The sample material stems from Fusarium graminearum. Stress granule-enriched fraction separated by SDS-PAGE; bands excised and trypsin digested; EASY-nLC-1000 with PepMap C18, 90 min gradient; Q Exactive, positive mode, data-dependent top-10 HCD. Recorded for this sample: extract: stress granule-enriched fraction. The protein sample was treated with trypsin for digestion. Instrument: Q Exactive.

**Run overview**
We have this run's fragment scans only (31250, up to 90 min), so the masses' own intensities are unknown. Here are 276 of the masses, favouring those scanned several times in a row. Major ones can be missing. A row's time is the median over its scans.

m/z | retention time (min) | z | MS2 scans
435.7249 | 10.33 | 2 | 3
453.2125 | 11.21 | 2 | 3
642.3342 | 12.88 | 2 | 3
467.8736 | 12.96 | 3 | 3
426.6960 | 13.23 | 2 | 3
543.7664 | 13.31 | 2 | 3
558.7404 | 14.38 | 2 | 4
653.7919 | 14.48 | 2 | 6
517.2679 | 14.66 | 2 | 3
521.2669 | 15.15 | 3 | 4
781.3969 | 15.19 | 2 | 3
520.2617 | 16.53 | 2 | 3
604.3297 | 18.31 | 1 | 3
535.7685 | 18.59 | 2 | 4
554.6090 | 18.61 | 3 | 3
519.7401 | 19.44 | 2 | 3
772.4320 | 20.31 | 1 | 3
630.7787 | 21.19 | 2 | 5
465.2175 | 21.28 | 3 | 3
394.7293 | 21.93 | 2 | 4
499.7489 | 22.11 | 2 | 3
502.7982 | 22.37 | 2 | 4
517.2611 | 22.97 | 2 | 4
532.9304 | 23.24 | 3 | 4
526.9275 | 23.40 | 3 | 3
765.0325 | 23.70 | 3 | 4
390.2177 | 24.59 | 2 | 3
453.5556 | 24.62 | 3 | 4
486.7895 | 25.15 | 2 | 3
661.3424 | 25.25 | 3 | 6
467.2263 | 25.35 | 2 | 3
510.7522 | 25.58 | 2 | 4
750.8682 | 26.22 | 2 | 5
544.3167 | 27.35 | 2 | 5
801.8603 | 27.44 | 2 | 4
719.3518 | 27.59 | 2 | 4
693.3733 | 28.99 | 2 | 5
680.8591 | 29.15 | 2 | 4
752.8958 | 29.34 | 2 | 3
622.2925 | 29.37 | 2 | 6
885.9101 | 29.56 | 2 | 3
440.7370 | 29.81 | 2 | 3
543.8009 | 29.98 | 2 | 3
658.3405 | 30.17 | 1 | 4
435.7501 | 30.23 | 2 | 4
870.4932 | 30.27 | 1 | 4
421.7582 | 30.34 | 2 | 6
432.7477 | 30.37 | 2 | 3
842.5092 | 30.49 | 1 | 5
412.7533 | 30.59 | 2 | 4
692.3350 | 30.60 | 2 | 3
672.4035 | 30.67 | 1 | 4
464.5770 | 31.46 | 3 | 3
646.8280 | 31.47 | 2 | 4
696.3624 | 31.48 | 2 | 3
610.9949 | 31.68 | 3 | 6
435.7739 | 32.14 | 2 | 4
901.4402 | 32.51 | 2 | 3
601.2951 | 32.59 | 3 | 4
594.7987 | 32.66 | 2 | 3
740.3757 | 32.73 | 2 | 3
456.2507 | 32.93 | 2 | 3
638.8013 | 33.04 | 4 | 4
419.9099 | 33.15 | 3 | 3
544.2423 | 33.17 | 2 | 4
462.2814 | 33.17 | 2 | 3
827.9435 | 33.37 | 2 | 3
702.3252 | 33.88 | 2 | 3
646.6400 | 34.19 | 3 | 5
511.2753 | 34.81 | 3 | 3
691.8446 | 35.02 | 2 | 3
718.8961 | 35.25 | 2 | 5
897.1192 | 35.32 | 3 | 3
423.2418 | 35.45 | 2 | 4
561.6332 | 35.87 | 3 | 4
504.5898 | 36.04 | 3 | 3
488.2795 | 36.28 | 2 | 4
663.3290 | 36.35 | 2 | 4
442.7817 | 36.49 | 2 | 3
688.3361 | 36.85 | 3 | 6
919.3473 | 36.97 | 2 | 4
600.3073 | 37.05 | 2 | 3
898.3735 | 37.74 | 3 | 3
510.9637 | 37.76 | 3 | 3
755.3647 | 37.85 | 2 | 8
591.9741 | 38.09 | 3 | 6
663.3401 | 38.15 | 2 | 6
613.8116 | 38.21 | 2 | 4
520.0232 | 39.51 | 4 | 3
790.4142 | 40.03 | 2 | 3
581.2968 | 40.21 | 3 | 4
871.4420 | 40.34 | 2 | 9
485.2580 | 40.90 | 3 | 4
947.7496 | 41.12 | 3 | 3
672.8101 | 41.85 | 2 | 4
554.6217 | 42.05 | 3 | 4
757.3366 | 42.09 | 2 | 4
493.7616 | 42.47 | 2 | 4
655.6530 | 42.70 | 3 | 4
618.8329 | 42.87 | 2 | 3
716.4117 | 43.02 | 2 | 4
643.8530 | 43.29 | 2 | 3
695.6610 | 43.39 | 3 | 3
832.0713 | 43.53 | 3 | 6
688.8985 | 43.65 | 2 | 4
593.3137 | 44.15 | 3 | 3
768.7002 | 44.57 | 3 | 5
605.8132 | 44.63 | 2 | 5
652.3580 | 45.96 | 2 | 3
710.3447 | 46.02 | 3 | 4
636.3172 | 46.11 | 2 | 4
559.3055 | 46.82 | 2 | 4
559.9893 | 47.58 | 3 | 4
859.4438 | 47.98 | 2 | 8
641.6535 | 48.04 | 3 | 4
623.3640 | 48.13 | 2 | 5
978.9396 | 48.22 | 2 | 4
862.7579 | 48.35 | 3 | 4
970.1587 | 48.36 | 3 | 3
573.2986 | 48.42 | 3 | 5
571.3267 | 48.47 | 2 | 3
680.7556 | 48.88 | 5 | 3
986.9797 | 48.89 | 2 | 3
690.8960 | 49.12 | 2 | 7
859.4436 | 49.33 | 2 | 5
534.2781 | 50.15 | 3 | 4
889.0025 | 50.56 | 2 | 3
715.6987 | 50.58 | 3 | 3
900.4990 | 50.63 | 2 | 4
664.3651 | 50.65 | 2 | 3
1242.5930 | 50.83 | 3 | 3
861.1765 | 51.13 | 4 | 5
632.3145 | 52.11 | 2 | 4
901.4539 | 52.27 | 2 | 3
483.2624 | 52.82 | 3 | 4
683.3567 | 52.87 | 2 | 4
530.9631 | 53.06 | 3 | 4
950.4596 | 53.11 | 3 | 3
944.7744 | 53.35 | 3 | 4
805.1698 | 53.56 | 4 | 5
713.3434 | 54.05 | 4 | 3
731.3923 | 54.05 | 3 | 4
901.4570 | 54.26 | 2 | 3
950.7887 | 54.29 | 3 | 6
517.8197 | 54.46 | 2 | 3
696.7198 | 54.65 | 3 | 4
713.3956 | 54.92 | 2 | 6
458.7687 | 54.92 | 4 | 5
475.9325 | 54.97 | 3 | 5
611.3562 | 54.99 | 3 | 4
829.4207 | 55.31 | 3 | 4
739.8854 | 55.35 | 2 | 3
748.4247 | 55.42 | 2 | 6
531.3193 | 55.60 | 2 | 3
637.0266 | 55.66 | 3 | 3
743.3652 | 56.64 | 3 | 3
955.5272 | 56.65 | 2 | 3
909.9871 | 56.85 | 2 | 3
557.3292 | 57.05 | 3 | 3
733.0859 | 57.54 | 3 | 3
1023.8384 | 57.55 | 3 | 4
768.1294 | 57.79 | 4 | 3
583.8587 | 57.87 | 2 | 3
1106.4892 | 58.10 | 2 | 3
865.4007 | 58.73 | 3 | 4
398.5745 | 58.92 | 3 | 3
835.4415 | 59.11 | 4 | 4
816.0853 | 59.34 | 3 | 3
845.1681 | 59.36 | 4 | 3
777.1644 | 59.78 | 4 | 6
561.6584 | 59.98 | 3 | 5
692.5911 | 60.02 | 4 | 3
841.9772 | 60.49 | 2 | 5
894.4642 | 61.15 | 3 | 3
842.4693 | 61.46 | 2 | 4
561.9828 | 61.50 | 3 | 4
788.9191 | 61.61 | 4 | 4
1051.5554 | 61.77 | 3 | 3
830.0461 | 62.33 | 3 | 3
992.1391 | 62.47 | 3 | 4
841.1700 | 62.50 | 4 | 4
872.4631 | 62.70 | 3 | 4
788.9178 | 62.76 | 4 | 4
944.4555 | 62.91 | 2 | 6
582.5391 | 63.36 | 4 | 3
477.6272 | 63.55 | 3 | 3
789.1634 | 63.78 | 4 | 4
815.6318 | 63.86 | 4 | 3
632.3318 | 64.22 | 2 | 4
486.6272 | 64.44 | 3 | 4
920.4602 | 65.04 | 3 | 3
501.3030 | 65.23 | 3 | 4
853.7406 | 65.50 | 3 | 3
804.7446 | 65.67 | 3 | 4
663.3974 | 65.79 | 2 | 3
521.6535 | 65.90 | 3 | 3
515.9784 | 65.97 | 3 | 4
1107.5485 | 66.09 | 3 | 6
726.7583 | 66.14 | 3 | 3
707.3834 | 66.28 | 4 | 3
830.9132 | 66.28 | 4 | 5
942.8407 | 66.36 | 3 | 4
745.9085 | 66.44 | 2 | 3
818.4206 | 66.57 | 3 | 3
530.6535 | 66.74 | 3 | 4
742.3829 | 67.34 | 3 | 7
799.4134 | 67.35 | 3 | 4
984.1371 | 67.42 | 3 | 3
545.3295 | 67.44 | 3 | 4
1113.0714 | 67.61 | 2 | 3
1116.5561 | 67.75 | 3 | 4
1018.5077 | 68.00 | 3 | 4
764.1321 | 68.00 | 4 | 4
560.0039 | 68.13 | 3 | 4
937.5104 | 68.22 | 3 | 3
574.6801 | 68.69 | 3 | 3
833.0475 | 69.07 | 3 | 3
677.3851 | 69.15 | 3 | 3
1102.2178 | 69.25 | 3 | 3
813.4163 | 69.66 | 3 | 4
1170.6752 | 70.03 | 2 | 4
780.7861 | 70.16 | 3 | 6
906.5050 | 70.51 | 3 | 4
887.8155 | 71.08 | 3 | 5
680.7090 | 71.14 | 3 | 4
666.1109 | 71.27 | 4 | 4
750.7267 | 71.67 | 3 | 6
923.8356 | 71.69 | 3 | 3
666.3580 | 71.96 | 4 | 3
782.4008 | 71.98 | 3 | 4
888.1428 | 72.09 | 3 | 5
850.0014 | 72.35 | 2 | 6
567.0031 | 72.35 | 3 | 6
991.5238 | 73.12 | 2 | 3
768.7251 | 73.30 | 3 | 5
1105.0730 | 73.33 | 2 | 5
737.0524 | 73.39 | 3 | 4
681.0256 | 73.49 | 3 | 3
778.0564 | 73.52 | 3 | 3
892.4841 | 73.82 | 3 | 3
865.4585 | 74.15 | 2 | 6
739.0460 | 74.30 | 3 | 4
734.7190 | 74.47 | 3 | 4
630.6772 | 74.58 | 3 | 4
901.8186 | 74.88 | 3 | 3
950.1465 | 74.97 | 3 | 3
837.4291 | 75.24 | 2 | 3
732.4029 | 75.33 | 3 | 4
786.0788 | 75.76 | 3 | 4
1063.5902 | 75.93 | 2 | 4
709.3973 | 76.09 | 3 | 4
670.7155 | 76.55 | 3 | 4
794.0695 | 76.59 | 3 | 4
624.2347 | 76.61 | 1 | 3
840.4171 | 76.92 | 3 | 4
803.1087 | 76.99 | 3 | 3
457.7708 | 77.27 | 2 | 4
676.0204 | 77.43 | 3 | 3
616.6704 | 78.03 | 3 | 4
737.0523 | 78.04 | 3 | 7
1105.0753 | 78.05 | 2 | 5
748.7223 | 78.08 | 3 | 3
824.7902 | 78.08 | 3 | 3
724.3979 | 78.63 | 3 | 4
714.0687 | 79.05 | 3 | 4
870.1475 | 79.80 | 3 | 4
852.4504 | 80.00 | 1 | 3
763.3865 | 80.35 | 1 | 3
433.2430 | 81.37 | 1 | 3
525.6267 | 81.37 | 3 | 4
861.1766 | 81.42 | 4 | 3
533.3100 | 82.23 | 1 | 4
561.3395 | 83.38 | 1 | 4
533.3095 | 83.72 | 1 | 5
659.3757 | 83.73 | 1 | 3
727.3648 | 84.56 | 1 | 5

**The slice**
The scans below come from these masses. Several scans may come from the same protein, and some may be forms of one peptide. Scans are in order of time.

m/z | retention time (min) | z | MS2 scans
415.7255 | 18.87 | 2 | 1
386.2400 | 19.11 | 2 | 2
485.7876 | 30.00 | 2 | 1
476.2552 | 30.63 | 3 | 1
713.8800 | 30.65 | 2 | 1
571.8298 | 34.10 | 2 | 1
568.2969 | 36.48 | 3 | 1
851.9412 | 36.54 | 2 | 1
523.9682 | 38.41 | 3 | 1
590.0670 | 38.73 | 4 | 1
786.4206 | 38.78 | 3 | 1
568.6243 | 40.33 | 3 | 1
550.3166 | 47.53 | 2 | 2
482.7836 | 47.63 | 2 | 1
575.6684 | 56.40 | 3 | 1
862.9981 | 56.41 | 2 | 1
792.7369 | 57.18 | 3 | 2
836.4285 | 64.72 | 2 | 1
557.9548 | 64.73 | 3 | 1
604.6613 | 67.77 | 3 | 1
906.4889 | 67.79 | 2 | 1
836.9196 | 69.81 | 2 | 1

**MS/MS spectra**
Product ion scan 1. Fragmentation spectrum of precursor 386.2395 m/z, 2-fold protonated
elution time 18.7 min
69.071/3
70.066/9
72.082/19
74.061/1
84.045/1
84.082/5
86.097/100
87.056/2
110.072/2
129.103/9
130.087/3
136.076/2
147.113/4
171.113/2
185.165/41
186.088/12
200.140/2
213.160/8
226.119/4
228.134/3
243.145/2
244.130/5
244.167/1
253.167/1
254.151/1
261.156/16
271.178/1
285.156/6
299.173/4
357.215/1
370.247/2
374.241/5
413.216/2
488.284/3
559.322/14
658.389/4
Fragment ions: 147.113 is y(1)+ +K | 261.156 is y(2)+ +N | 374.241 is y(3)+ +I | 488.284 is y(4)+ +N | 559.322 is y(5)+ +A | 658.389 is y(6)+ +V | 213.160 is b(2)+ +IV | 129.103 is y(1)-H2O+ | 130.087 is y(1)-NH3+ | 243.145 is y(2)-H2O+ | 244.130 is y(2)-NH3+ | 357.215 is y(3)-NH3+ | 185.165 is a(2)+ | 171.113 is int VA | 186.088 is int AN | 200.140 is int NI-CO | 228.134 is int NI | 285.156 is int VAN | 299.173 is int ANI | 413.216 is int ANIN | 72.082 is imm. V | 84.082 is imm. K-NH3 | 86.097 is imm. L/I | 87.056 is imm. N
Likeliest peptide: IVANINK
Assignment confidence: firm

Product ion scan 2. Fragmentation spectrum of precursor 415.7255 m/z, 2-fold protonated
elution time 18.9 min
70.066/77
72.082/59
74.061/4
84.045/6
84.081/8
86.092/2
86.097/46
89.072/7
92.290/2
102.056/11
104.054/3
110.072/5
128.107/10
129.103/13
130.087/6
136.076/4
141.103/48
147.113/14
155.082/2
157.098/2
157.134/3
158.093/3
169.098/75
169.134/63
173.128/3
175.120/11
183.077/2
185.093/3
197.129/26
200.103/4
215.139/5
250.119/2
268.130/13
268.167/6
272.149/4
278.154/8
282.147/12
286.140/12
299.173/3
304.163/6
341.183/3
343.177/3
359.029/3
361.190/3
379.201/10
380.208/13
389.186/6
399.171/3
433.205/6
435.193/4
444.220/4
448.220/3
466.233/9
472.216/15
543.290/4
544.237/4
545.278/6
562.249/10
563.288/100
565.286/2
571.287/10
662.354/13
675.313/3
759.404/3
Fragment ions: 147.113 is y(1)+ +K | 278.154 is y(2)+ +M | 379.201 is y(3)+ +T | 466.233 is y(4)+ +S | 563.288 is y(5)+ +P | 282.147 is y(5)++ | 662.354 is y(6)+ +V | 759.404 is y(7)+ +P | 380.208 is y(7)++ | 169.098 is b(2)+ +AP | 268.167 is b(3)+ +V | 129.103 is y(1)-H2O+ | 130.087 is y(1)-NH3+ | 361.190 is y(3)-H2O+ | 448.220 is y(4)-H2O+ | 545.278 is y(5)-H2O+ | 141.103 is a(2)+ | 157.098 is int PS-CO | 169.134 is int PV-CO | 185.093 is int PS | 197.129 is int PV | 268.130 is int PST-H2O | 286.140 is int PST | 70.066 is imm. P | 72.082 is imm. V | 74.061 is imm. T | 84.081 is imm. K-NH3 | 104.054 is imm. M
Likeliest peptide: APVPSTMK
Assignment confidence: firm

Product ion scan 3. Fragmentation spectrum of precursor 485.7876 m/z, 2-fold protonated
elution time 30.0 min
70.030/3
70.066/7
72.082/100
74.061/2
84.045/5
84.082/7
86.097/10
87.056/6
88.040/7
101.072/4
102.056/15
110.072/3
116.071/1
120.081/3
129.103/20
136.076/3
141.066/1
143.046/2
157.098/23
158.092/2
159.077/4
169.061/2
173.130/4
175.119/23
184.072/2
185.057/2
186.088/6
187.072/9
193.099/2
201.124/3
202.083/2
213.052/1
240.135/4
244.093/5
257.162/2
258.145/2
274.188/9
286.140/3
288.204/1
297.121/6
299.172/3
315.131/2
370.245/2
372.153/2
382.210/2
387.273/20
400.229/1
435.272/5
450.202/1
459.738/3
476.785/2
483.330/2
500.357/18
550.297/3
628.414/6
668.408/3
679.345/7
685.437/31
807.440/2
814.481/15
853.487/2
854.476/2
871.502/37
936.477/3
Fragment ions: 175.119 is y(1)+ +R | 274.188 is y(2)+ +V | 387.273 is y(3)+ +L | 500.357 is y(4)+ +I | 628.414 is y(5)+ +Q | 685.437 is y(6)+ +G | 814.481 is y(7)+ +E | 871.502 is y(8)+ +G | 157.098 is b(2)+ +VG | 286.140 is b(3)+ +E | 158.092 is y(1)-NH3+ | 257.162 is y(2)-NH3+ | 370.245 is y(3)-NH3+ | 483.330 is y(4)-NH3+ | 668.408 is y(6)-NH3+ | 853.487 is y(8)-H2O+ | 854.476 is y(8)-NH3+ | 129.103 is a(2)+ | 258.145 is a(3)+ | 476.785 is precursor-H2O++ | 159.077 is int GE-CO | 169.061 is int GE-H2O | 186.088 is int GQ | 187.072 is int GE | 244.093 is int GEG | 297.121 is int EGQ-H2O | 299.172 is int GQI | 315.131 is int EGQ | 372.153 is int GEGQ | 72.082 is imm. V | 84.045 is imm. E-H2O | 86.097 is imm. L/I | 101.072 is imm. Q | 102.056 is imm. E
Likeliest peptide: VGEGQILVR
Assignment confidence: firm
Likely co-fragmented peptide: NDSTVEKEDFLR, 3+, precursor 484.90. Ions: 288.204 is y(2)+ | 435.272 is y(3)+ | 550.297 is y(4)+ | 679.345 is y(5)+ | 807.440 is y(6)+ | 936.477 is y(7)+

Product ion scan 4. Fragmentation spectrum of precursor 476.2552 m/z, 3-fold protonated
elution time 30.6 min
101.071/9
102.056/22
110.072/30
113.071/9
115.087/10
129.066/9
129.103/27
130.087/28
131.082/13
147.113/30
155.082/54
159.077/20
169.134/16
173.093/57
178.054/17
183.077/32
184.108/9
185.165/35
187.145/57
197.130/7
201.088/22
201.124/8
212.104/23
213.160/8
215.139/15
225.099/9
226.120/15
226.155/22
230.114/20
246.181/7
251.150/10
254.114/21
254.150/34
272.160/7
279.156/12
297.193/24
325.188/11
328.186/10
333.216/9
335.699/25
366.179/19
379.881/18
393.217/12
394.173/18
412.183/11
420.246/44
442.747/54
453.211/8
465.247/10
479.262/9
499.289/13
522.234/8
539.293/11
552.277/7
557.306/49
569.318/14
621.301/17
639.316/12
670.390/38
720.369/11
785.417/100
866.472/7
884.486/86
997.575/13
Fragment ions: 147.113 is y(1)+ +K | 246.181 is y(2)+ +V | 333.216 is y(3)+ +S | 420.246 is y(4)+ +S | 557.306 is y(5)+ +H | 279.156 is y(5)++ | 670.390 is y(6)+ +I | 335.699 is y(6)++ | 785.417 is y(7)+ +D | 884.486 is y(8)+ +V | 442.747 is y(8)++ | 997.575 is y(9)+ +I | 499.289 is y(9)++ | 201.088 is b(2)+ +EA | 129.103 is y(1)-H2O+ | 130.087 is y(1)-NH3+ | 539.293 is y(5)-H2O+ | 866.472 is y(8)-H2O+ | 569.318 is y(11)-H2O++ | 183.077 is b(2)-H2O+ | 254.114 is b(3)-H2O+ | 412.183 is b(5)-H2O+ | 102.056 is a(1)+ | 173.093 is a(2)+ | 101.071 is int AG-CO | 129.066 is int AG | 131.082 is int GT-CO | 159.077 is int GT | 185.165 is int IV-CO | 187.145 is int TI-CO | 197.130 is int TI-H2O | 212.104 is int AGT-H2O | 213.160 is int IV | 215.139 is int TI | 225.099 is int HS | 230.114 is int AGT | 251.150 is int IH | 254.150 is int GTI-H2O | 272.160 is int GTI | 328.186 is int IVD | 366.179 is int DIH | 453.211 is int DIHS | 465.247 is int VDIH | 110.072 is imm. H
Likeliest peptide: EAAGTIVDIHSSVK
Assignment confidence: firm

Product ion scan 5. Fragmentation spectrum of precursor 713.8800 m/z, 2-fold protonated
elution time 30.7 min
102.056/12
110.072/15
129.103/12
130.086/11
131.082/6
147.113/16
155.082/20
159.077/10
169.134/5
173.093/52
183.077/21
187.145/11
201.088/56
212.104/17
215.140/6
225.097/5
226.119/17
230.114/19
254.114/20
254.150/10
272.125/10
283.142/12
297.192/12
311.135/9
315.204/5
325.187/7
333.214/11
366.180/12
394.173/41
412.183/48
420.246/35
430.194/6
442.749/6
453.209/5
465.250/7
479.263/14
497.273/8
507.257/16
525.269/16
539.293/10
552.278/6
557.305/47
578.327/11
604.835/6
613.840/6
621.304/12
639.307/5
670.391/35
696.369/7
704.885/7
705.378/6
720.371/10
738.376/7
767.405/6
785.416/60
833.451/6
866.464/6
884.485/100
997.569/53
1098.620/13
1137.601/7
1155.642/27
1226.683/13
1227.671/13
Same neutral mass as scan 4, at another charge and at about the same time. The peaks in common include that scan's y(3)+, y(4)+, y(5)+, y(6)+, y(7)+, y(8)+, y(8)++ and y(9)+.
Fragment ions: 147.113 is y(1)+ +K | 333.214 is y(3)+ +SV | 420.246 is y(4)+ +S | 557.305 is y(5)+ +H | 670.391 is y(6)+ +I | 785.416 is y(7)+ +D | 884.485 is y(8)+ +V | 442.749 is y(8)++ | 997.569 is y(9)+ +I | 1098.620 is y(10)+ +T | 1155.642 is y(11)+ +G | 578.327 is y(11)++ | 1226.683 is y(12)+ +A | 613.840 is y(12)++ | 201.088 is b(2)+ +EA | 272.125 is b(3)+ +A | 430.194 is b(5)+ +GT | 129.103 is y(1)-H2O+ | 130.086 is y(1)-NH3+ | 315.204 is y(3)-H2O+ | 539.293 is y(5)-H2O+ | 767.405 is y(7)-H2O+ | 604.835 is y(12)-H2O++ | 183.077 is b(2)-H2O+ | 254.114 is b(3)-H2O+ | 311.135 is b(4)-H2O+ | 412.183 is b(5)-H2O+ | 525.269 is b(6)-H2O+ | 102.056 is a(1)+ | 173.093 is a(2)+ | 131.082 is int GT-CO | 159.077 is int GT | 187.145 is int TI-CO | 212.104 is int AGT-H2O | 215.140 is int TI | 225.097 is int HS | 230.114 is int AGT | 366.180 is int DIH | 453.209 is int DIHS | 465.250 is int VDIH | 110.072 is imm. H
Likeliest peptide: EAAGTIVDIHSSVK
Assignment confidence: firm

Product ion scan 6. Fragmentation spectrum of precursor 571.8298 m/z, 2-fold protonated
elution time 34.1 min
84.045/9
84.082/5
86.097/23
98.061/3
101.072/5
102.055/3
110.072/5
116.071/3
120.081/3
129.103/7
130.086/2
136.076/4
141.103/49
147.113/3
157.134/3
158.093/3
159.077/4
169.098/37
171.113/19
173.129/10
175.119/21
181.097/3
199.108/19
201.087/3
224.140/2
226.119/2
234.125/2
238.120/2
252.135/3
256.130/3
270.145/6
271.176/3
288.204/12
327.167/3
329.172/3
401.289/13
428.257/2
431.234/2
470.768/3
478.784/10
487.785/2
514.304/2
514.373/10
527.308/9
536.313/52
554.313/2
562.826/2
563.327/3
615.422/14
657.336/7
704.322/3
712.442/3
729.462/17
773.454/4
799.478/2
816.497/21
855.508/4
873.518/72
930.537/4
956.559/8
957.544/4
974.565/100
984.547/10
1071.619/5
Fragment ions: 175.119 is y(1)+ +R | 288.204 is y(2)+ +L | 401.289 is y(3)+ +I | 514.373 is y(4)+ +L | 615.422 is y(5)+ +T | 729.462 is y(6)+ +N | 816.497 is y(7)+ +S | 873.518 is y(8)+ +G | 974.565 is y(9)+ +T | 487.785 is y(9)++ | 1071.619 is y(10)+ +P | 536.313 is y(10)++ | 169.098 is b(2)+ +AP | 270.145 is b(3)+ +T | 327.167 is b(4)+ +G | 158.093 is y(1)-NH3+ | 271.176 is y(2)-NH3+ | 712.442 is y(6)-NH3+ | 855.508 is y(8)-H2O+ | 428.257 is y(8)-H2O++ | 956.559 is y(9)-H2O+ | 957.544 is y(9)-NH3+ | 478.784 is y(9)-H2O++ | 527.308 is y(10)-H2O++ | 252.135 is b(3)-H2O+ | 141.103 is a(2)+ | 562.826 is precursor-H2O++ | 159.077 is int TG | 171.113 is int PT-CO | 181.097 is int PT-H2O | 199.108 is int PT | 238.120 is int PTG-H2O | 256.130 is int PTG | 86.097 is imm. L/I | 563.327 is precursor-H2O++ M+1
Likeliest peptide: APTGSNTLILR
Assignment confidence: firm

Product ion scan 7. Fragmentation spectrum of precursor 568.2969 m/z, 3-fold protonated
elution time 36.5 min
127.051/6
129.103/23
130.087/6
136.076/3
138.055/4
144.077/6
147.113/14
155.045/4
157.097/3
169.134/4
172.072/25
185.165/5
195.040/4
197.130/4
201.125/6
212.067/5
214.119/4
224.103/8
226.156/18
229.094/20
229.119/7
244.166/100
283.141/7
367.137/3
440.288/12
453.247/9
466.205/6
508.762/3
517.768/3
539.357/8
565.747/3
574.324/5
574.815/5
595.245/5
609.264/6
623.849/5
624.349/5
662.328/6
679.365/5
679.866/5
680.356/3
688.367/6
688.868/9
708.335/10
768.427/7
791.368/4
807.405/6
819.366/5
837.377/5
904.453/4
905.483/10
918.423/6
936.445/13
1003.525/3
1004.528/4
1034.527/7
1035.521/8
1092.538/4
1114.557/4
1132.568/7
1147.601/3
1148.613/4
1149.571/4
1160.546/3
Fragment ions: 147.113 is y(1)+ +K | 244.166 is y(2)+ +P | 440.288 is y(4)+ +PV | 539.357 is y(5)+ +V | 768.427 is y(7)+ +ND | 905.483 is y(8)+ +H | 453.247 is y(8)++ | 1034.527 is y(9)+ +E | 517.768 is y(9)++ | 623.849 is y(11)++ +VL | 688.367 is y(12)++ +E | 172.072 is b(2)+ +NG | 229.094 is b(3)+ +G | 129.103 is y(1)-H2O+ | 130.087 is y(1)-NH3+ | 226.156 is y(2)-H2O+ | 508.762 is y(9)-H2O++ | 679.365 is y(12)-H2O++ | 155.045 is b(2)-NH3+ | 212.067 is b(3)-NH3+ | 144.077 is a(2)+ | 157.097 is int GV | 169.134 is int VP-CO | 197.130 is int VP | 201.125 is int VE-CO | 214.119 is int GGV | 229.119 is int VE | 367.137 is int HND | 466.205 is int HNDV | 624.349 is y(11)++ M+1 | 679.866 is y(12)-H2O++ M+1 | 688.868 is y(12)++ M+1 | 1035.521 is y(9)+ M+1
Likeliest peptide: NGGVEVLEHNDVPVPK
Assignment confidence: firm

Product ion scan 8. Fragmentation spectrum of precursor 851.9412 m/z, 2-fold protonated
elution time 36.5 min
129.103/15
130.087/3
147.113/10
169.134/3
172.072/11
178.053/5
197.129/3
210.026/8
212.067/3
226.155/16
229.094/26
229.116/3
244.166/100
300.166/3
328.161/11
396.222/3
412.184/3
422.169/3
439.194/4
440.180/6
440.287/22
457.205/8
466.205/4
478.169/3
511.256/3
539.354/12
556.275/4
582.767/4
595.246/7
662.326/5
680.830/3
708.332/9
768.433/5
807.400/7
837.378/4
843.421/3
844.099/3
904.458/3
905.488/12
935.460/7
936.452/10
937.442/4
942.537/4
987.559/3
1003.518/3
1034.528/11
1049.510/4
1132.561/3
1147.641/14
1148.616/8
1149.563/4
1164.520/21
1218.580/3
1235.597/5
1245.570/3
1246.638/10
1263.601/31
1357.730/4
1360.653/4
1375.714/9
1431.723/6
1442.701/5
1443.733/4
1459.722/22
The same neutral mass as scan 7, in a different charge state and at about the same time. Recurring here: that scan's b(3)+, y(1)+, y(2)+, y(4)+, y(5)+, y(7)+, y(8)+ and y(9)+.
Fragment ions: 147.113 is y(1)+ +K | 244.166 is y(2)+ +P | 440.287 is y(4)+ +PV | 539.354 is y(5)+ +V | 768.433 is y(7)+ +ND | 905.488 is y(8)+ +H | 1034.528 is y(9)+ +E | 1375.714 is y(12)+ +EVL | 172.072 is b(2)+ +NG | 229.094 is b(3)+ +G | 328.161 is b(4)+ +V | 457.205 is b(5)+ +E | 556.275 is b(6)+ +V | 935.460 is b(9)+ +LEH | 1049.510 is b(10)+ +N | 1164.520 is b(11)+ +D | 582.767 is b(11)++ | 1263.601 is b(12)+ +V | 1360.653 is b(13)+ +P | 680.830 is b(13)++ | 1459.722 is b(14)+ +V | 129.103 is y(1)-H2O+ | 130.087 is y(1)-NH3+ | 226.155 is y(2)-H2O+ | 212.067 is b(3)-NH3+ | 439.194 is b(5)-H2O+ | 440.180 is b(5)-NH3+ | 1442.701 is b(14)-NH3+ | 300.166 is a(4)+ | 1235.597 is a(12)+ | 1431.723 is a(14)+ | 169.134 is int VP-CO | 197.129 is int VP | 466.205 is int HNDV
Likeliest peptide: NGGVEVLEHNDVPVPK
Assignment confidence: firm

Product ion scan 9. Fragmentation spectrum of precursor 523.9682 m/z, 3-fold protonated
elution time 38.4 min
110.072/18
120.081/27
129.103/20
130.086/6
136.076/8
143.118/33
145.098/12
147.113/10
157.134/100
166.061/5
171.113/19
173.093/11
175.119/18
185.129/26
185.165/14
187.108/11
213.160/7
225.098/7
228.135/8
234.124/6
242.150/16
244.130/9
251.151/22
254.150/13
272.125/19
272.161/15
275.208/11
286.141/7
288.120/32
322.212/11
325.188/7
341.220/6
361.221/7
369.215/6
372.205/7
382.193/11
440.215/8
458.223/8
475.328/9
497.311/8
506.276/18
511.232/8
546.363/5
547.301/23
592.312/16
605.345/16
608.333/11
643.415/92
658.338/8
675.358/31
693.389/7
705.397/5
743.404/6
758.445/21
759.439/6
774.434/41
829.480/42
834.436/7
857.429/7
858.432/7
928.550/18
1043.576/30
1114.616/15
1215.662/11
Fragment ions: 147.113 is y(1)+ +K | 275.208 is y(2)+ +K | 475.328 is y(4)+ +SL | 546.363 is y(5)+ +A | 643.415 is y(6)+ +P | 322.212 is y(6)++ | 758.445 is y(7)+ +D | 829.480 is y(8)+ +A | 928.550 is y(9)+ +V | 1043.576 is y(10)+ +D | 1114.616 is y(11)+ +A | 1215.662 is y(12)+ +T | 608.333 is y(12)++ | 693.389 is y(14)++ +GI | 185.129 is b(2)+ +AI | 242.150 is b(3)+ +G | 129.103 is y(1)-H2O+ | 130.086 is y(1)-NH3+ | 157.134 is a(2)+ | 143.118 is int IG-CO | 145.098 is int TA-CO | 171.113 is int IG | 173.093 is int TA | 254.150 is int GIT-H2O | 272.161 is int GIT | 286.141 is int ADV | 288.120 is int TAD | 369.215 is int PASL | 497.311 is int PASLK
Likeliest peptide: AIGITADVADPASLKK
Assignment confidence: firm

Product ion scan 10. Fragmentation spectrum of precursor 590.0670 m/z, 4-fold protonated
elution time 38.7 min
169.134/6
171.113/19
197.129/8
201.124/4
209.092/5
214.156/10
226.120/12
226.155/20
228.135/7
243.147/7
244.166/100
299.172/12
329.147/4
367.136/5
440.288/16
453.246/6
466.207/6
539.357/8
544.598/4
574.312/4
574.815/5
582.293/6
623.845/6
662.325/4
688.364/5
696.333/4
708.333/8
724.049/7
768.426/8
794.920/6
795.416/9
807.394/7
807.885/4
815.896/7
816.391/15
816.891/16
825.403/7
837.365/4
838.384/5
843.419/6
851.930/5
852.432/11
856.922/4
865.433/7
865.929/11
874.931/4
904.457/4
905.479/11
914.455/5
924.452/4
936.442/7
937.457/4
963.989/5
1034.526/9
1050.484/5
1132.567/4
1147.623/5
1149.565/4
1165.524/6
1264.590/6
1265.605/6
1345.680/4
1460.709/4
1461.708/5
Against scan 7, this peptide measures about 654.37 Da heavier. Recurring here: scan 7's y(4)+, y(5)+, y(7)+, y(8)+, y(8)++, y(9)+, y(11)++ and y(12)++.
Fragment ions: 244.166 is y(2)+ +PK | 440.288 is y(4)+ +PV | 539.357 is y(5)+ +V | 768.426 is y(7)+ +ND | 905.479 is y(8)+ +H | 453.246 is y(8)++ | 1034.526 is y(9)+ +E | 1147.623 is y(10)+ +L | 574.312 is y(10)++ | 623.845 is y(11)++ +V | 688.364 is y(12)++ +E | 794.920 is y(15)++ +GGV | 171.113 is b(2)+ +AV | 299.172 is b(3)+ +Q | 795.416 is b(15)++ | 852.432 is b(16)++ +N | 226.155 is y(2)-H2O+ | 169.134 is int VP-CO | 197.129 is int VP | 228.135 is int VQ | 243.147 is int NK | 329.147 is int NDV | 367.136 is int HND | 466.207 is int HNDV | 574.815 is y(10)++ M+1
Likeliest peptide: AVQINKN(+0.98)GGVEVLEHNDVPVPK
Assignment confidence: good
Alternative assignments: AVQIN(+0.98)KNGGVEVLEHNDVPVPK (speculative)
Same sequence; the site is what is uncertain.

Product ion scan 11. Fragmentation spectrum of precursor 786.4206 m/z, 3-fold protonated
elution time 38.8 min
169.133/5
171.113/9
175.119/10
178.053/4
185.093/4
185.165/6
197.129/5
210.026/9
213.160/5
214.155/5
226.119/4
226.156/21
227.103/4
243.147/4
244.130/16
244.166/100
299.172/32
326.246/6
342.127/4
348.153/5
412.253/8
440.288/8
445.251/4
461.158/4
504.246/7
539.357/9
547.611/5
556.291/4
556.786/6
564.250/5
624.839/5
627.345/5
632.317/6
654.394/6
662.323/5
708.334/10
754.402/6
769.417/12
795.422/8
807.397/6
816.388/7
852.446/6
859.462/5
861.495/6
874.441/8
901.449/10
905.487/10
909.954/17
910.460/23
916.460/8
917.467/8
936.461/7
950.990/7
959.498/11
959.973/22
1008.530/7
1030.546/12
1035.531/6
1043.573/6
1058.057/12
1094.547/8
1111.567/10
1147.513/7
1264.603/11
Same neutral mass as scan 10, at another charge and at about the same time. Shared peaks include that scan's b(2)+, b(3)+, b(15)++, b(16)++, y(2)+, y(4)+, y(5)+ and y(8)+.
Fragment ions: 244.166 is y(2)+ +PK | 440.288 is y(4)+ +PV | 539.357 is y(5)+ +V | 905.487 is y(8)+ +HND | 171.113 is b(2)+ +AV | 299.172 is b(3)+ +Q | 412.253 is b(4)+ +I | 654.394 is b(6)+ +NK | 769.417 is b(7)+ +N(+0.98) | 1111.567 is b(11)+ | 556.291 is b(11)++ | 795.422 is b(15)++ | 852.446 is b(16)++ +N | 909.954 is b(17)++ +D | 959.498 is b(18)++ +V | 226.156 is y(2)-H2O+ | 1094.547 is b(11)-NH3+ | 901.449 is b(17)-NH3++ | 169.133 is int VP-CO | 185.165 is int VL-CO | 197.129 is int VP | 213.160 is int VL | 243.147 is int NK | 244.130 is int KN(+0.98) | 910.460 is b(17)++ M+1
Likeliest peptide: AVQINKN(+0.98)GGVEVLEHNDVPVPK
Assignment confidence: good
Alternative assignments: AVQIN(+0.98)KNGGVEVLEHNDVPVPK (speculative)
Same sequence; the site is what is uncertain.

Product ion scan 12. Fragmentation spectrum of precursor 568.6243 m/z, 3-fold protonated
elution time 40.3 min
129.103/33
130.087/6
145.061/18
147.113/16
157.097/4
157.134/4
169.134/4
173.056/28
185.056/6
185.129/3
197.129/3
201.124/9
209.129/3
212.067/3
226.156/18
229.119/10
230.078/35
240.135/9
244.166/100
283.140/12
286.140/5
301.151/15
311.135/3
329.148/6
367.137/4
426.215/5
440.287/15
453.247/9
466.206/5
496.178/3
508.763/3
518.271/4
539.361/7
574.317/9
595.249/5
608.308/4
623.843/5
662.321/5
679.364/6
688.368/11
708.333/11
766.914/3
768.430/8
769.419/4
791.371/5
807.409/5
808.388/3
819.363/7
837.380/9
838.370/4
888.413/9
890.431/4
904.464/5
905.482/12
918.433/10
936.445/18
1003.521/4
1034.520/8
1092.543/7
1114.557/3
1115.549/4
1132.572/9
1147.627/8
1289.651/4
Against scan 7, the neutral mass is about 0.98 Da heavier. Recurring here: scan 7's y(4)+, y(5)+, y(7)+, y(8)+, y(8)++, y(9)+, y(11)++ and y(12)++. Shifted by that mass: that scan's b(2)+ to 173.056, b(3)+ to 230.078.
Fragment ions: 147.113 is y(1)+ +K | 244.166 is y(2)+ +P | 440.287 is y(4)+ +PV | 539.361 is y(5)+ +V | 768.430 is y(7)+ +ND | 905.482 is y(8)+ +H | 453.247 is y(8)++ | 1034.520 is y(9)+ +E | 1147.627 is y(10)+ +L | 574.317 is y(10)++ | 623.843 is y(11)++ +V | 688.368 is y(12)++ +E | 173.056 is b(2)+ +N(+0.98)G | 230.078 is b(3)+ +G | 329.148 is b(4)+ +V | 936.445 is b(9)+ | 129.103 is y(1)-H2O+ | 130.087 is y(1)-NH3+ | 226.156 is y(2)-H2O+ | 508.763 is y(9)-H2O++ | 679.364 is y(12)-H2O++ | 212.067 is b(3)-H2O+ | 311.135 is b(4)-H2O+ | 918.433 is b(9)-H2O+ | 145.061 is a(2)+ | 301.151 is a(4)+ | 157.097 is int GV | 169.134 is int VP-CO | 197.129 is int VP | 201.124 is int VE-CO | 229.119 is int VE | 286.140 is int GVE | 367.137 is int HND | 466.206 is int HNDV | 496.178 is int EHND
Likeliest peptide: N(+0.98)GGVEVLEHNDVPVPK
Assignment confidence: firm

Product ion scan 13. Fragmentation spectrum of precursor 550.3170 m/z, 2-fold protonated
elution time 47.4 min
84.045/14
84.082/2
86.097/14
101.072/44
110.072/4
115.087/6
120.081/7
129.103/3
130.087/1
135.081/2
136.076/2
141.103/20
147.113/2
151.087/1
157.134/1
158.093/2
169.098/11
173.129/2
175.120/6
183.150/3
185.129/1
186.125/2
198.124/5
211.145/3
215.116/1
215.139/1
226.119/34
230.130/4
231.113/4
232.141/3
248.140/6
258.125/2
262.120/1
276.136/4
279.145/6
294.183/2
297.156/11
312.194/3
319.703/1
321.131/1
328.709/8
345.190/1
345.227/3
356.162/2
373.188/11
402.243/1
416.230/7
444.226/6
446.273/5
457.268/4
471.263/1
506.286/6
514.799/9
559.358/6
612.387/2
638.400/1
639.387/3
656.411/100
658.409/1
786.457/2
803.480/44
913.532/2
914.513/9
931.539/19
Fragment ions: 175.120 is y(1)+ +R | 232.141 is y(2)+ +G | 345.227 is y(3)+ +L | 446.273 is y(4)+ +T | 559.358 is y(5)+ +L | 656.411 is y(6)+ +P | 328.709 is y(6)++ | 803.480 is y(7)+ +F | 402.243 is y(7)++ | 931.539 is y(8)+ +Q | 514.799 is y(9)++ +P | 169.098 is b(2)+ +AP | 297.156 is b(3)+ +Q | 444.226 is b(4)+ +F | 158.093 is y(1)-NH3+ | 215.116 is y(2)-NH3+ | 638.400 is y(6)-H2O+ | 639.387 is y(6)-NH3+ | 319.703 is y(6)-H2O++ | 786.457 is y(7)-NH3+ | 913.532 is y(8)-H2O+ | 914.513 is y(8)-NH3+ | 457.268 is y(8)-H2O++ | 506.286 is y(9)-NH3++ | 151.087 is b(2)-H2O+ | 279.145 is b(3)-H2O+ | 141.103 is a(2)+ | 416.230 is a(4)+ | 183.150 is int PL-CO | 198.124 is int PQ-CO | 211.145 is int PL | 215.139 is int LT | 226.119 is int PQ | 248.140 is int QF-CO | 276.136 is int QF | 294.183 is int PLT-H2O | 312.194 is int PLT | 373.188 is int PQF | 84.045 is imm. Q-NH3 | 86.097 is imm. L/I | 101.072 is imm. Q | 120.081 is imm. F
Likeliest peptide: APQFPLTLGR
Assignment confidence: firm

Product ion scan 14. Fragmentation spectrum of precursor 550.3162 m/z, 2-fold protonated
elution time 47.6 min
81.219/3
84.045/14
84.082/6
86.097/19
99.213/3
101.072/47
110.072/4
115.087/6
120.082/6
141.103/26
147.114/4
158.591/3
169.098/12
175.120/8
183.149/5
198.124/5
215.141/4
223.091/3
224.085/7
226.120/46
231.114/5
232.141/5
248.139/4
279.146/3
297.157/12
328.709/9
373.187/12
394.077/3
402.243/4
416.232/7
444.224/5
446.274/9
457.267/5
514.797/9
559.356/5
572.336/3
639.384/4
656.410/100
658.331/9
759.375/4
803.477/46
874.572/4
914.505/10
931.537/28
The same precursor as scan 13 and at about the same time. The peaks in common include scan 13's y(4)+, y(5)+, y(6)+, y(6)++, y(7)+, y(7)++, y(8)+ and y(9)++.
Fragment ions: 175.120 is y(1)+ +R | 232.141 is y(2)+ +G | 446.274 is y(4)+ +TL | 559.356 is y(5)+ +L | 656.410 is y(6)+ +P | 328.709 is y(6)++ | 803.477 is y(7)+ +F | 402.243 is y(7)++ | 931.537 is y(8)+ +Q | 514.797 is y(9)++ +P | 169.098 is b(2)+ +AP | 297.157 is b(3)+ +Q | 444.224 is b(4)+ +F | 639.384 is y(6)-NH3+ | 914.505 is y(8)-NH3+ | 457.267 is y(8)-H2O++ | 279.146 is b(3)-H2O+ | 141.103 is a(2)+ | 416.232 is a(4)+ | 198.124 is int PQ-CO | 215.141 is int LT | 226.120 is int PQ | 373.187 is int PQF | 84.045 is imm. Q-NH3 | 86.097 is imm. L/I | 101.072 is imm. Q | 120.082 is imm. F
Likeliest peptide: APQFPLTLGR
Assignment confidence: firm

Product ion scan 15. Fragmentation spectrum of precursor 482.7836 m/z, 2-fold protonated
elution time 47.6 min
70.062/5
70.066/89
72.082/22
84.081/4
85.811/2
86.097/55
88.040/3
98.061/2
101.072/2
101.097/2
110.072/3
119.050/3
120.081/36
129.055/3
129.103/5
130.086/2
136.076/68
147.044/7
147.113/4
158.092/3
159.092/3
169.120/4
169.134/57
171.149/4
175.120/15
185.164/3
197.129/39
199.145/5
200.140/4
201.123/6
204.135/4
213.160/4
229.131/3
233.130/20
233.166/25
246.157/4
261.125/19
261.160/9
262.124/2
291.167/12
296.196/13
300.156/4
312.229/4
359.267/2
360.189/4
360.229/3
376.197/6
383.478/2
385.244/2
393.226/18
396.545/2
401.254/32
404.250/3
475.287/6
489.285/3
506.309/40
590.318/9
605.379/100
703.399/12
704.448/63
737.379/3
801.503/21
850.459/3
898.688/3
Fragment ions: 175.120 is y(1)+ +R | 246.157 is y(2)+ +A | 393.226 is y(3)+ +F | 506.309 is y(4)+ +L | 605.379 is y(5)+ +V | 704.448 is y(6)+ +V | 801.503 is y(7)+ +P | 401.254 is y(7)++ | 261.125 is b(2)+ +YP | 360.189 is b(3)+ +V | 158.092 is y(1)-NH3+ | 229.131 is y(2)-NH3+ | 376.197 is y(3)-NH3+ | 489.285 is y(4)-NH3+ | 233.130 is a(2)+ | 169.134 is int PV-CO | 171.149 is int VV-CO | 185.164 is int VL-CO | 197.129 is int PV | 199.145 is int VV | 213.160 is int VL | 233.166 is int LF-CO | 261.160 is int LF | 296.196 is int PVV | 312.229 is int VVL | 360.229 is int VLF | 70.066 is imm. P | 72.082 is imm. V | 86.097 is imm. L/I | 120.081 is imm. F | 136.076 is imm. Y
Likeliest peptide: YPVVLFAR
Assignment confidence: firm

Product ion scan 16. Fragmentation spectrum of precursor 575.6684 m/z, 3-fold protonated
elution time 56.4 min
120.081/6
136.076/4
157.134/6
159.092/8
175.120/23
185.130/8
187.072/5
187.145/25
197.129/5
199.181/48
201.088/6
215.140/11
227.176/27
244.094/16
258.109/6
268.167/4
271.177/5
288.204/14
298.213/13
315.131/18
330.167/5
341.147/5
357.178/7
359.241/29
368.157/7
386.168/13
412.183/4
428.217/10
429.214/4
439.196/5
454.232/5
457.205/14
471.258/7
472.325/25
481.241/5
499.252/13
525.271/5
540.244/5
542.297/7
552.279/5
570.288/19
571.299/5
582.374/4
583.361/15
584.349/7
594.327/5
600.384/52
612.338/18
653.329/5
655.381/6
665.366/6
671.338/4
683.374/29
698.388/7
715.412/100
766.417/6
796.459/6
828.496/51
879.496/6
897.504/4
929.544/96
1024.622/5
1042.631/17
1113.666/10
Fragment ions: 175.120 is y(1)+ +R | 288.204 is y(2)+ +L | 359.241 is y(3)+ +A | 472.325 is y(4)+ +L | 600.384 is y(5)+ +Q | 715.412 is y(6)+ +D | 828.496 is y(7)+ +L | 929.544 is y(8)+ +T | 1042.631 is y(9)+ +I | 1113.666 is y(10)+ +A | 227.176 is b(2)+ +IL | 298.213 is b(3)+ +A | 612.338 is b(7)+ | 683.374 is b(8)+ +A | 796.459 is b(9)+ +I | 897.504 is b(10)+ +T | 271.177 is y(2)-NH3+ | 583.361 is y(5)-NH3+ | 698.388 is y(6)-NH3+ | 1024.622 is y(9)-H2O+ | 594.327 is b(7)-H2O+ | 665.366 is b(8)-H2O+ | 879.496 is b(10)-H2O+ | 199.181 is a(2)+ | 655.381 is a(8)+ | 157.134 is int LA-CO | 185.130 is int LA | 187.072 is int GE | 187.145 is int IT-CO | 197.129 is int IT-H2O | 201.088 is int EA | 215.140 is int IT | 244.094 is int DQ | 258.109 is int GEA | 315.131 is int AGGE | 330.167 is int TLD | 357.178 is int LDQ | 428.217 is int DQLA
Likeliest peptide: ILAAGGEAITLDQLALR
Assignment confidence: firm

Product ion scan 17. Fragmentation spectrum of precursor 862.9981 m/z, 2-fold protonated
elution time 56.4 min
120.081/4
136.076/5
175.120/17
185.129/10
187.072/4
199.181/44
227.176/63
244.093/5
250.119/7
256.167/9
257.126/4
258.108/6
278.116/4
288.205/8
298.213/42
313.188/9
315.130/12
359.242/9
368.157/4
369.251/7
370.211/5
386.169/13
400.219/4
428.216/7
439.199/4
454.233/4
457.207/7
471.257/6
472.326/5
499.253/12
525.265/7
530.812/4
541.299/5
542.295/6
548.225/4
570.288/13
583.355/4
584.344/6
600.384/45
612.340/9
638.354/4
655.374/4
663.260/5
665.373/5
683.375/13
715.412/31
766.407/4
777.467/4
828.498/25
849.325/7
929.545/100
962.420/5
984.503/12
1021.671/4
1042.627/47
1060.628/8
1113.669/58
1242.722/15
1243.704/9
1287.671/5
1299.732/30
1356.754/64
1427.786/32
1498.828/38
Same neutral mass as scan 16, in a different charge state and at about the same time. Recurring here: that scan's y(3)+, y(4)+, y(5)+, y(6)+, y(7)+, y(8)+, y(9)+ and y(10)+.
Fragment ions: 175.120 is y(1)+ +R | 288.205 is y(2)+ +L | 359.242 is y(3)+ +A | 472.326 is y(4)+ +L | 600.384 is y(5)+ +Q | 715.412 is y(6)+ +D | 828.498 is y(7)+ +L | 929.545 is y(8)+ +T | 1042.627 is y(9)+ +I | 1113.669 is y(10)+ +A | 1299.732 is y(12)+ +GE | 1356.754 is y(13)+ +G | 1427.786 is y(14)+ +A | 1498.828 is y(15)+ +A | 227.176 is b(2)+ +IL | 298.213 is b(3)+ +A | 369.251 is b(4)+ +A | 612.340 is b(7)+ +GGE | 683.375 is b(8)+ +A | 583.355 is y(5)-NH3+ | 199.181 is a(2)+ | 584.344 is a(7)+ | 185.129 is int LA | 187.072 is int GE | 244.093 is int DQ | 256.167 is int LAA | 257.126 is int AAGG | 258.108 is int GEA | 313.188 is int QLA | 315.130 is int AGGE | 428.216 is int DQLA
Likeliest peptide: ILAAGGEAITLDQLALR
Assignment confidence: firm

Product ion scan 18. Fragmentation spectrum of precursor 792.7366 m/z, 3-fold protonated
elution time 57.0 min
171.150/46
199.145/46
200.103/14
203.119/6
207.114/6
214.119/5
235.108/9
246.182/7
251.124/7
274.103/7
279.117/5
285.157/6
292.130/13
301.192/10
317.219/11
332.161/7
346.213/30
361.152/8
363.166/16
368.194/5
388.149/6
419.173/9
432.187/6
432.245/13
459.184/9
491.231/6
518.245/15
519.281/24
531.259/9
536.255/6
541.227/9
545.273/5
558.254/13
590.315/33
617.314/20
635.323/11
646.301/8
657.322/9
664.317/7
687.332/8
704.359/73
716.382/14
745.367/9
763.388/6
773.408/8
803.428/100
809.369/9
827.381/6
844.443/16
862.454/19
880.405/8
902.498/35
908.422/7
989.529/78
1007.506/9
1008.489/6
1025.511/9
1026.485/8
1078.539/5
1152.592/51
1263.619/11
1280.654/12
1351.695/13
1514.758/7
Fragment ions: 246.182 is y(2)+ +VK | 317.219 is y(3)+ +A | 432.245 is y(4)+ +D | 519.281 is y(5)+ +S | 590.315 is y(6)+ +A | 704.359 is y(7)+ +N | 803.428 is y(8)+ +V | 902.498 is y(9)+ +V | 989.529 is y(10)+ +S | 1152.592 is y(11)+ +Y | 1280.654 is y(12)+ +Q | 1351.695 is y(13)+ +A | 1514.758 is y(14)+ +Y | 199.145 is b(2)+ +VV | 346.213 is b(3)+ +F | 635.323 is b(6)+ +MGT | 862.454 is b(9)+ +VGA | 1025.511 is b(10)+ +Y | 687.332 is y(7)-NH3+ | 1263.619 is y(12)-NH3+ | 617.314 is b(6)-H2O+ | 716.382 is b(7)-H2O+ | 773.408 is b(8)-H2O+ | 844.443 is b(9)-H2O+ | 1007.506 is b(10)-H2O+ | 1078.539 is b(11)-H2O+ | 171.150 is a(2)+ | 200.103 is int AQ | 207.114 is int AY-CO | 214.119 is int VN | 235.108 is int AY | 251.124 is int FM-CO | 274.103 is int ASD | 279.117 is int FM | 285.157 is int VNA | 292.130 is int QY | 363.166 is int YAQ | 388.149 is int NASD
Likeliest peptide: VVFMGTVGAYAQYSVVNASDAVK
Assignment confidence: firm

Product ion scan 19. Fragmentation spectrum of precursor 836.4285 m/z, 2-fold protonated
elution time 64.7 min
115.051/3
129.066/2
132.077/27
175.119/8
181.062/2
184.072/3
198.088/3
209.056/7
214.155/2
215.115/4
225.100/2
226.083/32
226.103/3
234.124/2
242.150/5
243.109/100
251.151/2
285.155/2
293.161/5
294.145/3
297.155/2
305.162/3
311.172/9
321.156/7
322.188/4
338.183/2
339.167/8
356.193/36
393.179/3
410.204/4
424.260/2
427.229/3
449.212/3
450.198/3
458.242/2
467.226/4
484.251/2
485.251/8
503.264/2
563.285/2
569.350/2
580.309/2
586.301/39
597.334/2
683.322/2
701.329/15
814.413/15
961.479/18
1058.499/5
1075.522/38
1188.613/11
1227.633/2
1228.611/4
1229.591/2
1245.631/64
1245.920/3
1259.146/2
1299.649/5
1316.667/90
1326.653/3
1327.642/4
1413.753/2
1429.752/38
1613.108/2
Fragment ions: 175.119 is y(1)+ +R | 322.188 is y(2)+ +F | 485.251 is y(3)+ +Y | 586.301 is y(4)+ +T | 701.329 is y(5)+ +D | 814.413 is y(6)+ +I | 961.479 is y(7)+ +F | 1075.522 is y(8)+ +N | 1188.613 is y(9)+ +L | 1245.631 is y(10)+ +G | 1316.667 is y(11)+ +A | 1429.752 is y(12)+ +I | 243.109 is b(2)+ +NQ | 356.193 is b(3)+ +I | 427.229 is b(4)+ +A | 484.251 is b(5)+ +G | 597.334 is b(6)+ +L | 305.162 is y(2)-NH3+ | 683.322 is y(5)-H2O+ | 1058.499 is y(8)-NH3+ | 1228.611 is y(10)-NH3+ | 1299.649 is y(11)-NH3+ | 225.100 is b(2)-H2O+ | 226.083 is b(2)-NH3+ | 338.183 is b(3)-H2O+ | 339.167 is b(3)-NH3+ | 410.204 is b(4)-NH3+ | 467.226 is b(5)-NH3+ | 580.309 is b(6)-NH3+ | 215.115 is a(2)+ | 129.066 is int AG | 214.155 is int QI-CO | 242.150 is int QI | 285.155 is int GLN
Likeliest peptide: NQIAGLNFIDTYFR
Assignment confidence: firm

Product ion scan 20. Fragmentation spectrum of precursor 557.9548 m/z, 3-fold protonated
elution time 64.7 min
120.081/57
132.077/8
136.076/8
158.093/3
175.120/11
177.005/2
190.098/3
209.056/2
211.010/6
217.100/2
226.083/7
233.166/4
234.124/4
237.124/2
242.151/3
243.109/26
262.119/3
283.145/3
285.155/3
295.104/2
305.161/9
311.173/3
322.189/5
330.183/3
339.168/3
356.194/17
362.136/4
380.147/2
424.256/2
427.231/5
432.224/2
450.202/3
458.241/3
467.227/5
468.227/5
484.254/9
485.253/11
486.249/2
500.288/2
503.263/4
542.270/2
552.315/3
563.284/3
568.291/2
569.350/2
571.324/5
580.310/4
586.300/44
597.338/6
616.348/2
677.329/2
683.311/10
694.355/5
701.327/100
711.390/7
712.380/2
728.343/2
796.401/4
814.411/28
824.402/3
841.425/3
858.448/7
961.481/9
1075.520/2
The same neutral mass as scan 19, at another charge and at about the same time. Recurring here: scan 19's y(1)+, y(2)+, y(3)+, y(4)+, y(5)+, y(6)+, y(7)+ and y(8)+.
Fragment ions: 175.120 is y(1)+ +R | 322.189 is y(2)+ +F | 485.253 is y(3)+ +Y | 586.300 is y(4)+ +T | 701.327 is y(5)+ +D | 814.411 is y(6)+ +I | 961.481 is y(7)+ +F | 1075.520 is y(8)+ +N | 243.109 is b(2)+ +NQ | 356.194 is b(3)+ +I | 427.231 is b(4)+ +A | 484.254 is b(5)+ +G | 597.338 is b(6)+ +L | 858.448 is b(8)+ +NF | 158.093 is y(1)-NH3+ | 305.161 is y(2)-NH3+ | 468.227 is y(3)-NH3+ | 568.291 is y(4)-H2O+ | 683.311 is y(5)-H2O+ | 796.401 is y(6)-H2O+ | 226.083 is b(2)-NH3+ | 339.168 is b(3)-NH3+ | 467.227 is b(5)-NH3+ | 580.310 is b(6)-NH3+ | 694.355 is b(7)-NH3+ | 841.425 is b(8)-NH3+ | 234.124 is int NF-CO | 242.151 is int QI | 262.119 is int NF | 285.155 is int GLN | 362.136 is int DTY-H2O | 380.147 is int DTY | 432.224 is int GLNF | 120.081 is imm. F | 136.076 is imm. Y
Likeliest peptide: NQIAGLNFIDTYFR
Assignment confidence: firm

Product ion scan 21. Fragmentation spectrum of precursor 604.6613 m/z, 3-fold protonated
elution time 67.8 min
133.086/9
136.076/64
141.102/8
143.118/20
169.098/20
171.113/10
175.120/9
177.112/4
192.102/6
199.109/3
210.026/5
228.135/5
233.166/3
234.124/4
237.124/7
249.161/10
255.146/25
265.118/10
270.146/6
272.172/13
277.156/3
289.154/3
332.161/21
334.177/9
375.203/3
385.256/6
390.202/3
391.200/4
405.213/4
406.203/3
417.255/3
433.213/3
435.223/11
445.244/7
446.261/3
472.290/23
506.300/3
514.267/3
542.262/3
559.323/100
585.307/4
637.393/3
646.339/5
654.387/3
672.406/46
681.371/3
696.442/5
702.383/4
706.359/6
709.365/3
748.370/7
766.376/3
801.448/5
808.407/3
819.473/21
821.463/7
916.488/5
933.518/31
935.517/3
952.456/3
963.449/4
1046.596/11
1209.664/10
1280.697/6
Fragment ions: 175.120 is y(1)+ +R | 272.172 is y(2)+ +P | 385.256 is y(3)+ +L | 472.290 is y(4)+ +S | 559.323 is y(5)+ +S | 672.406 is y(6)+ +L | 819.473 is y(7)+ +F | 933.518 is y(8)+ +N | 1046.596 is y(9)+ +I | 1209.664 is y(10)+ +Y | 1280.697 is y(11)+ +A | 171.113 is b(2)+ +GL | 334.177 is b(3)+ +Y | 435.223 is b(4)+ +T | 766.376 is b(7)+ +PAY | 255.146 is y(2)-NH3+ | 228.135 is y(4)-NH3++ | 654.387 is y(6)-H2O+ | 916.488 is y(8)-NH3+ | 514.267 is b(5)-H2O+ | 585.307 is b(6)-H2O+ | 748.370 is b(7)-H2O+ | 143.118 is a(2)+ | 141.102 is int PA-CO | 169.098 is int PA | 199.109 is int TP | 237.124 is int YT-CO | 249.161 is int LY-CO | 265.118 is int YT | 270.146 is int TPA | 277.156 is int LY | 332.161 is int PAY | 375.203 is int INF | 391.200 is int YIN | 445.244 is int PAYI | 706.359 is int PAYINF | 136.076 is imm. Y
Likeliest peptide: GLYTPAYINFLSSLPR
Assignment confidence: firm

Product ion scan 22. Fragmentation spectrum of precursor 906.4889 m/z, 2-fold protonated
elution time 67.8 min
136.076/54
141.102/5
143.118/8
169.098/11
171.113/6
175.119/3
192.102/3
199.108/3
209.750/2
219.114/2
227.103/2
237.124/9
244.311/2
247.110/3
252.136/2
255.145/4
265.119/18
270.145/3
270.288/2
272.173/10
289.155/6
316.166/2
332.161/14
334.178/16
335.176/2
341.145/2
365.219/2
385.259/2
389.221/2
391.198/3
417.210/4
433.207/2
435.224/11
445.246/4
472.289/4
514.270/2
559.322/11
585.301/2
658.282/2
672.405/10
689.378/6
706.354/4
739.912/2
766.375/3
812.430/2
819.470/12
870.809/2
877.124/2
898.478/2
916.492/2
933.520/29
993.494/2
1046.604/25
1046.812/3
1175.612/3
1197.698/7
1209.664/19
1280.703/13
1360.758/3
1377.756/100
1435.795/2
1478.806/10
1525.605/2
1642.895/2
The same neutral mass as scan 21, at another charge and at about the same time. Shared peaks include scan 21's y(4)+, y(5)+, y(6)+, y(7)+, y(8)+, y(9)+, y(10)+ and y(11)+.
Fragment ions: 175.119 is y(1)+ +R | 272.173 is y(2)+ +P | 385.259 is y(3)+ +L | 472.289 is y(4)+ +S | 559.322 is y(5)+ +S | 672.405 is y(6)+ +L | 819.470 is y(7)+ +F | 933.520 is y(8)+ +N | 1046.604 is y(9)+ +I | 1209.664 is y(10)+ +Y | 1280.703 is y(11)+ +A | 1377.756 is y(12)+ +P | 689.378 is y(12)++ | 1478.806 is y(13)+ +T | 739.912 is y(13)++ | 171.113 is b(2)+ +GL | 334.178 is b(3)+ +Y | 435.224 is b(4)+ +T | 766.375 is b(7)+ +PAY | 993.494 is b(9)+ +IN | 255.145 is y(2)-NH3+ | 916.492 is y(8)-NH3+ | 812.430 is y(14)-H2O++ | 316.166 is b(3)-H2O+ | 417.210 is b(4)-H2O+ | 514.270 is b(5)-H2O+ | 585.301 is b(6)-H2O+ | 143.118 is a(2)+ | 141.102 is int PA-CO | 169.098 is int PA | 199.108 is int TP | 237.124 is int YT-CO | 247.110 is int YT-H2O | 252.136 is int TPA-H2O | 265.119 is int YT | 270.145 is int TPA | 332.161 is int PAY | 391.198 is int YIN | 433.207 is int YTPA | 445.246 is int PAYI | 706.354 is int PAYINF | 136.076 is imm. Y
Likeliest peptide: GLYTPAYINFLSSLPR
Assignment confidence: firm

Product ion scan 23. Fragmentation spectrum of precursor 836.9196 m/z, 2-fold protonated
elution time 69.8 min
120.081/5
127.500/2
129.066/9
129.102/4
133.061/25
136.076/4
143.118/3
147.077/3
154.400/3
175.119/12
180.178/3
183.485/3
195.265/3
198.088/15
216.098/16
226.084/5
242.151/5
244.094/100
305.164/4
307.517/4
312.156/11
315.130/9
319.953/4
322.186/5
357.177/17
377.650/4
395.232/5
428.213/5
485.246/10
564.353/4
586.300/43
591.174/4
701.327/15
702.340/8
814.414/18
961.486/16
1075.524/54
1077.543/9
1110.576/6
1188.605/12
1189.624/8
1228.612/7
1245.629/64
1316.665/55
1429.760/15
Compared with scan 20, the neutral mass is about 0.98 Da heavier. Shared peaks include scan 20's y(1)+, y(2)+, y(3)+, y(4)+, y(5)+, y(6)+, y(7)+ and y(8)+. Shifted by that mass: scan 20's b(2)+ to 244.094, b(3)+ to 357.177, b(4)+ to 428.213.
Fragment ions: 175.119 is y(1)+ +R | 322.186 is y(2)+ +F | 485.246 is y(3)+ +Y | 586.300 is y(4)+ +T | 701.327 is y(5)+ +D | 814.414 is y(6)+ +I | 961.486 is y(7)+ +F | 1075.524 is y(8)+ +N | 1245.629 is y(10)+ +GL | 1316.665 is y(11)+ +A | 1429.760 is y(12)+ +I | 244.094 is b(2)+ +N(+0.98)Q | 357.177 is b(3)+ +I | 428.213 is b(4)+ +A | 1188.605 is b(11)+ | 305.164 is y(2)-NH3+ | 1228.612 is y(10)-NH3+ | 226.084 is b(2)-H2O+ | 216.098 is a(2)+ | 129.066 is int AG | 242.151 is int QI | 120.081 is imm. F | 136.076 is imm. Y
Likeliest peptide: N(+0.98)QIAGLNFIDTYFR
Assignment confidence: good
Alternative assignments: NQ(+0.98)IAGLNFIDTYFR (speculative)
Same sequence; the site is what is uncertain.

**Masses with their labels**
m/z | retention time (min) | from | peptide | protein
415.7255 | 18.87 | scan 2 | APVPSTMK | Probable quinone oxidoreductase (A0A9N8RCP6)
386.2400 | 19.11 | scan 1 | IVANINK | Mitochondrial thiamine pyrophosphate carrier 1 (A0A4E9DCS1)
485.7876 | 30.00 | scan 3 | VGEGQILVR | Probable quinone oxidoreductase (A0A9N8RCP6)
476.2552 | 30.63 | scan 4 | EAAGTIVDIHSSVK | Probable quinone oxidoreductase (A0A9N8RCP6)
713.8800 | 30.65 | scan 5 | EAAGTIVDIHSSVK | Probable quinone oxidoreductase (A0A9N8RCP6)
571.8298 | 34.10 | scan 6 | APTGSNTLILR | Mitochondrial thiamine pyrophosphate carrier 1 (A0A4E9DCS1)
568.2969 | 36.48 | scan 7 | NGGVEVLEHNDVPVPK | Probable quinone oxidoreductase (A0A9N8RCP6)
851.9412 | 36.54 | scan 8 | NGGVEVLEHNDVPVPK | Probable quinone oxidoreductase (A0A9N8RCP6)
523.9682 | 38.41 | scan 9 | AIGITADVADPASLKK | F-box domain-containing protein (A0A4E9EIX3)
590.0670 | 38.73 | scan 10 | AVQINKN(+0.98)GGVEVLEHNDVPVPK (site uncertain) | Probable quinone oxidoreductase (A0A9N8RCP6)
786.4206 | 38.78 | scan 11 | AVQINKN(+0.98)GGVEVLEHNDVPVPK (site uncertain) | Probable quinone oxidoreductase (A0A9N8RCP6)
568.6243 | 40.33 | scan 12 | N(+0.98)GGVEVLEHNDVPVPK | Probable quinone oxidoreductase (A0A9N8RCP6)
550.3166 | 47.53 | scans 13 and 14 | APQFPLTLGR | Probable quinone oxidoreductase (A0A9N8RCP6)
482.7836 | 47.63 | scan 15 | YPVVLFAR | F-box domain-containing protein (A0A4E9EIX3)
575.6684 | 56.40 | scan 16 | ILAAGGEAITLDQLALR | Mitochondrial thiamine pyrophosphate carrier 1 (A0A4E9DCS1)
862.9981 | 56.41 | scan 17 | ILAAGGEAITLDQLALR | Mitochondrial thiamine pyrophosphate carrier 1 (A0A4E9DCS1)
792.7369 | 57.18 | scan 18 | VVFMGTVGAYAQYSVVNASDAVK | Probable quinone oxidoreductase (A0A9N8RCP6)
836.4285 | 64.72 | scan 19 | NQIAGLNFIDTYFR | Probable quinone oxidoreductase (A0A9N8RCP6)
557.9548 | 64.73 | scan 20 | NQIAGLNFIDTYFR | Probable quinone oxidoreductase (A0A9N8RCP6)
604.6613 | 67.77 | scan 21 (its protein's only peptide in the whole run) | GLYTPAYINFLSSLPR | Protein sly1 (A0A2H3G2W3) (rests on one peptide)
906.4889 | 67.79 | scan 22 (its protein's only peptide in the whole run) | GLYTPAYINFLSSLPR | Protein sly1 (A0A2H3G2W3) (rests on one peptide)
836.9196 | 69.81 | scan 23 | N(+0.98)QIAGLNFIDTYFR (site uncertain) | Probable quinone oxidoreductase (A0A9N8RCP6)

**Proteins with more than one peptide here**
- Scans 1, 6, 16 and 17: 3 peptides of Mitochondrial thiamine pyrophosphate carrier 1 (FUG_LOCUS179158, A0A4E9DCS1, Gibberella zeae). These scans cover residues 418-424 and 464-491 of its 536 residues.
- Scans 2, 3, 4, 5, 7, 8, 10, 11, 12, 13, 14, 18, 19, 20 and 23: 8 peptides of Probable quinone oxidoreductase (MDCFG202_LOCUS232355, A0A9N8RCP6, Gibberella zeae). These scans cover residues 41-93, 99-122 and 130-152 of its 368 residues.
- Scans 9 and 15: 2 peptides of F-box domain-containing protein (FUG_LOCUS511648, A0A4E9EIX3, Gibberella zeae). These scans cover residues 1160-1167 and 1186-1201 of its 1388 residues.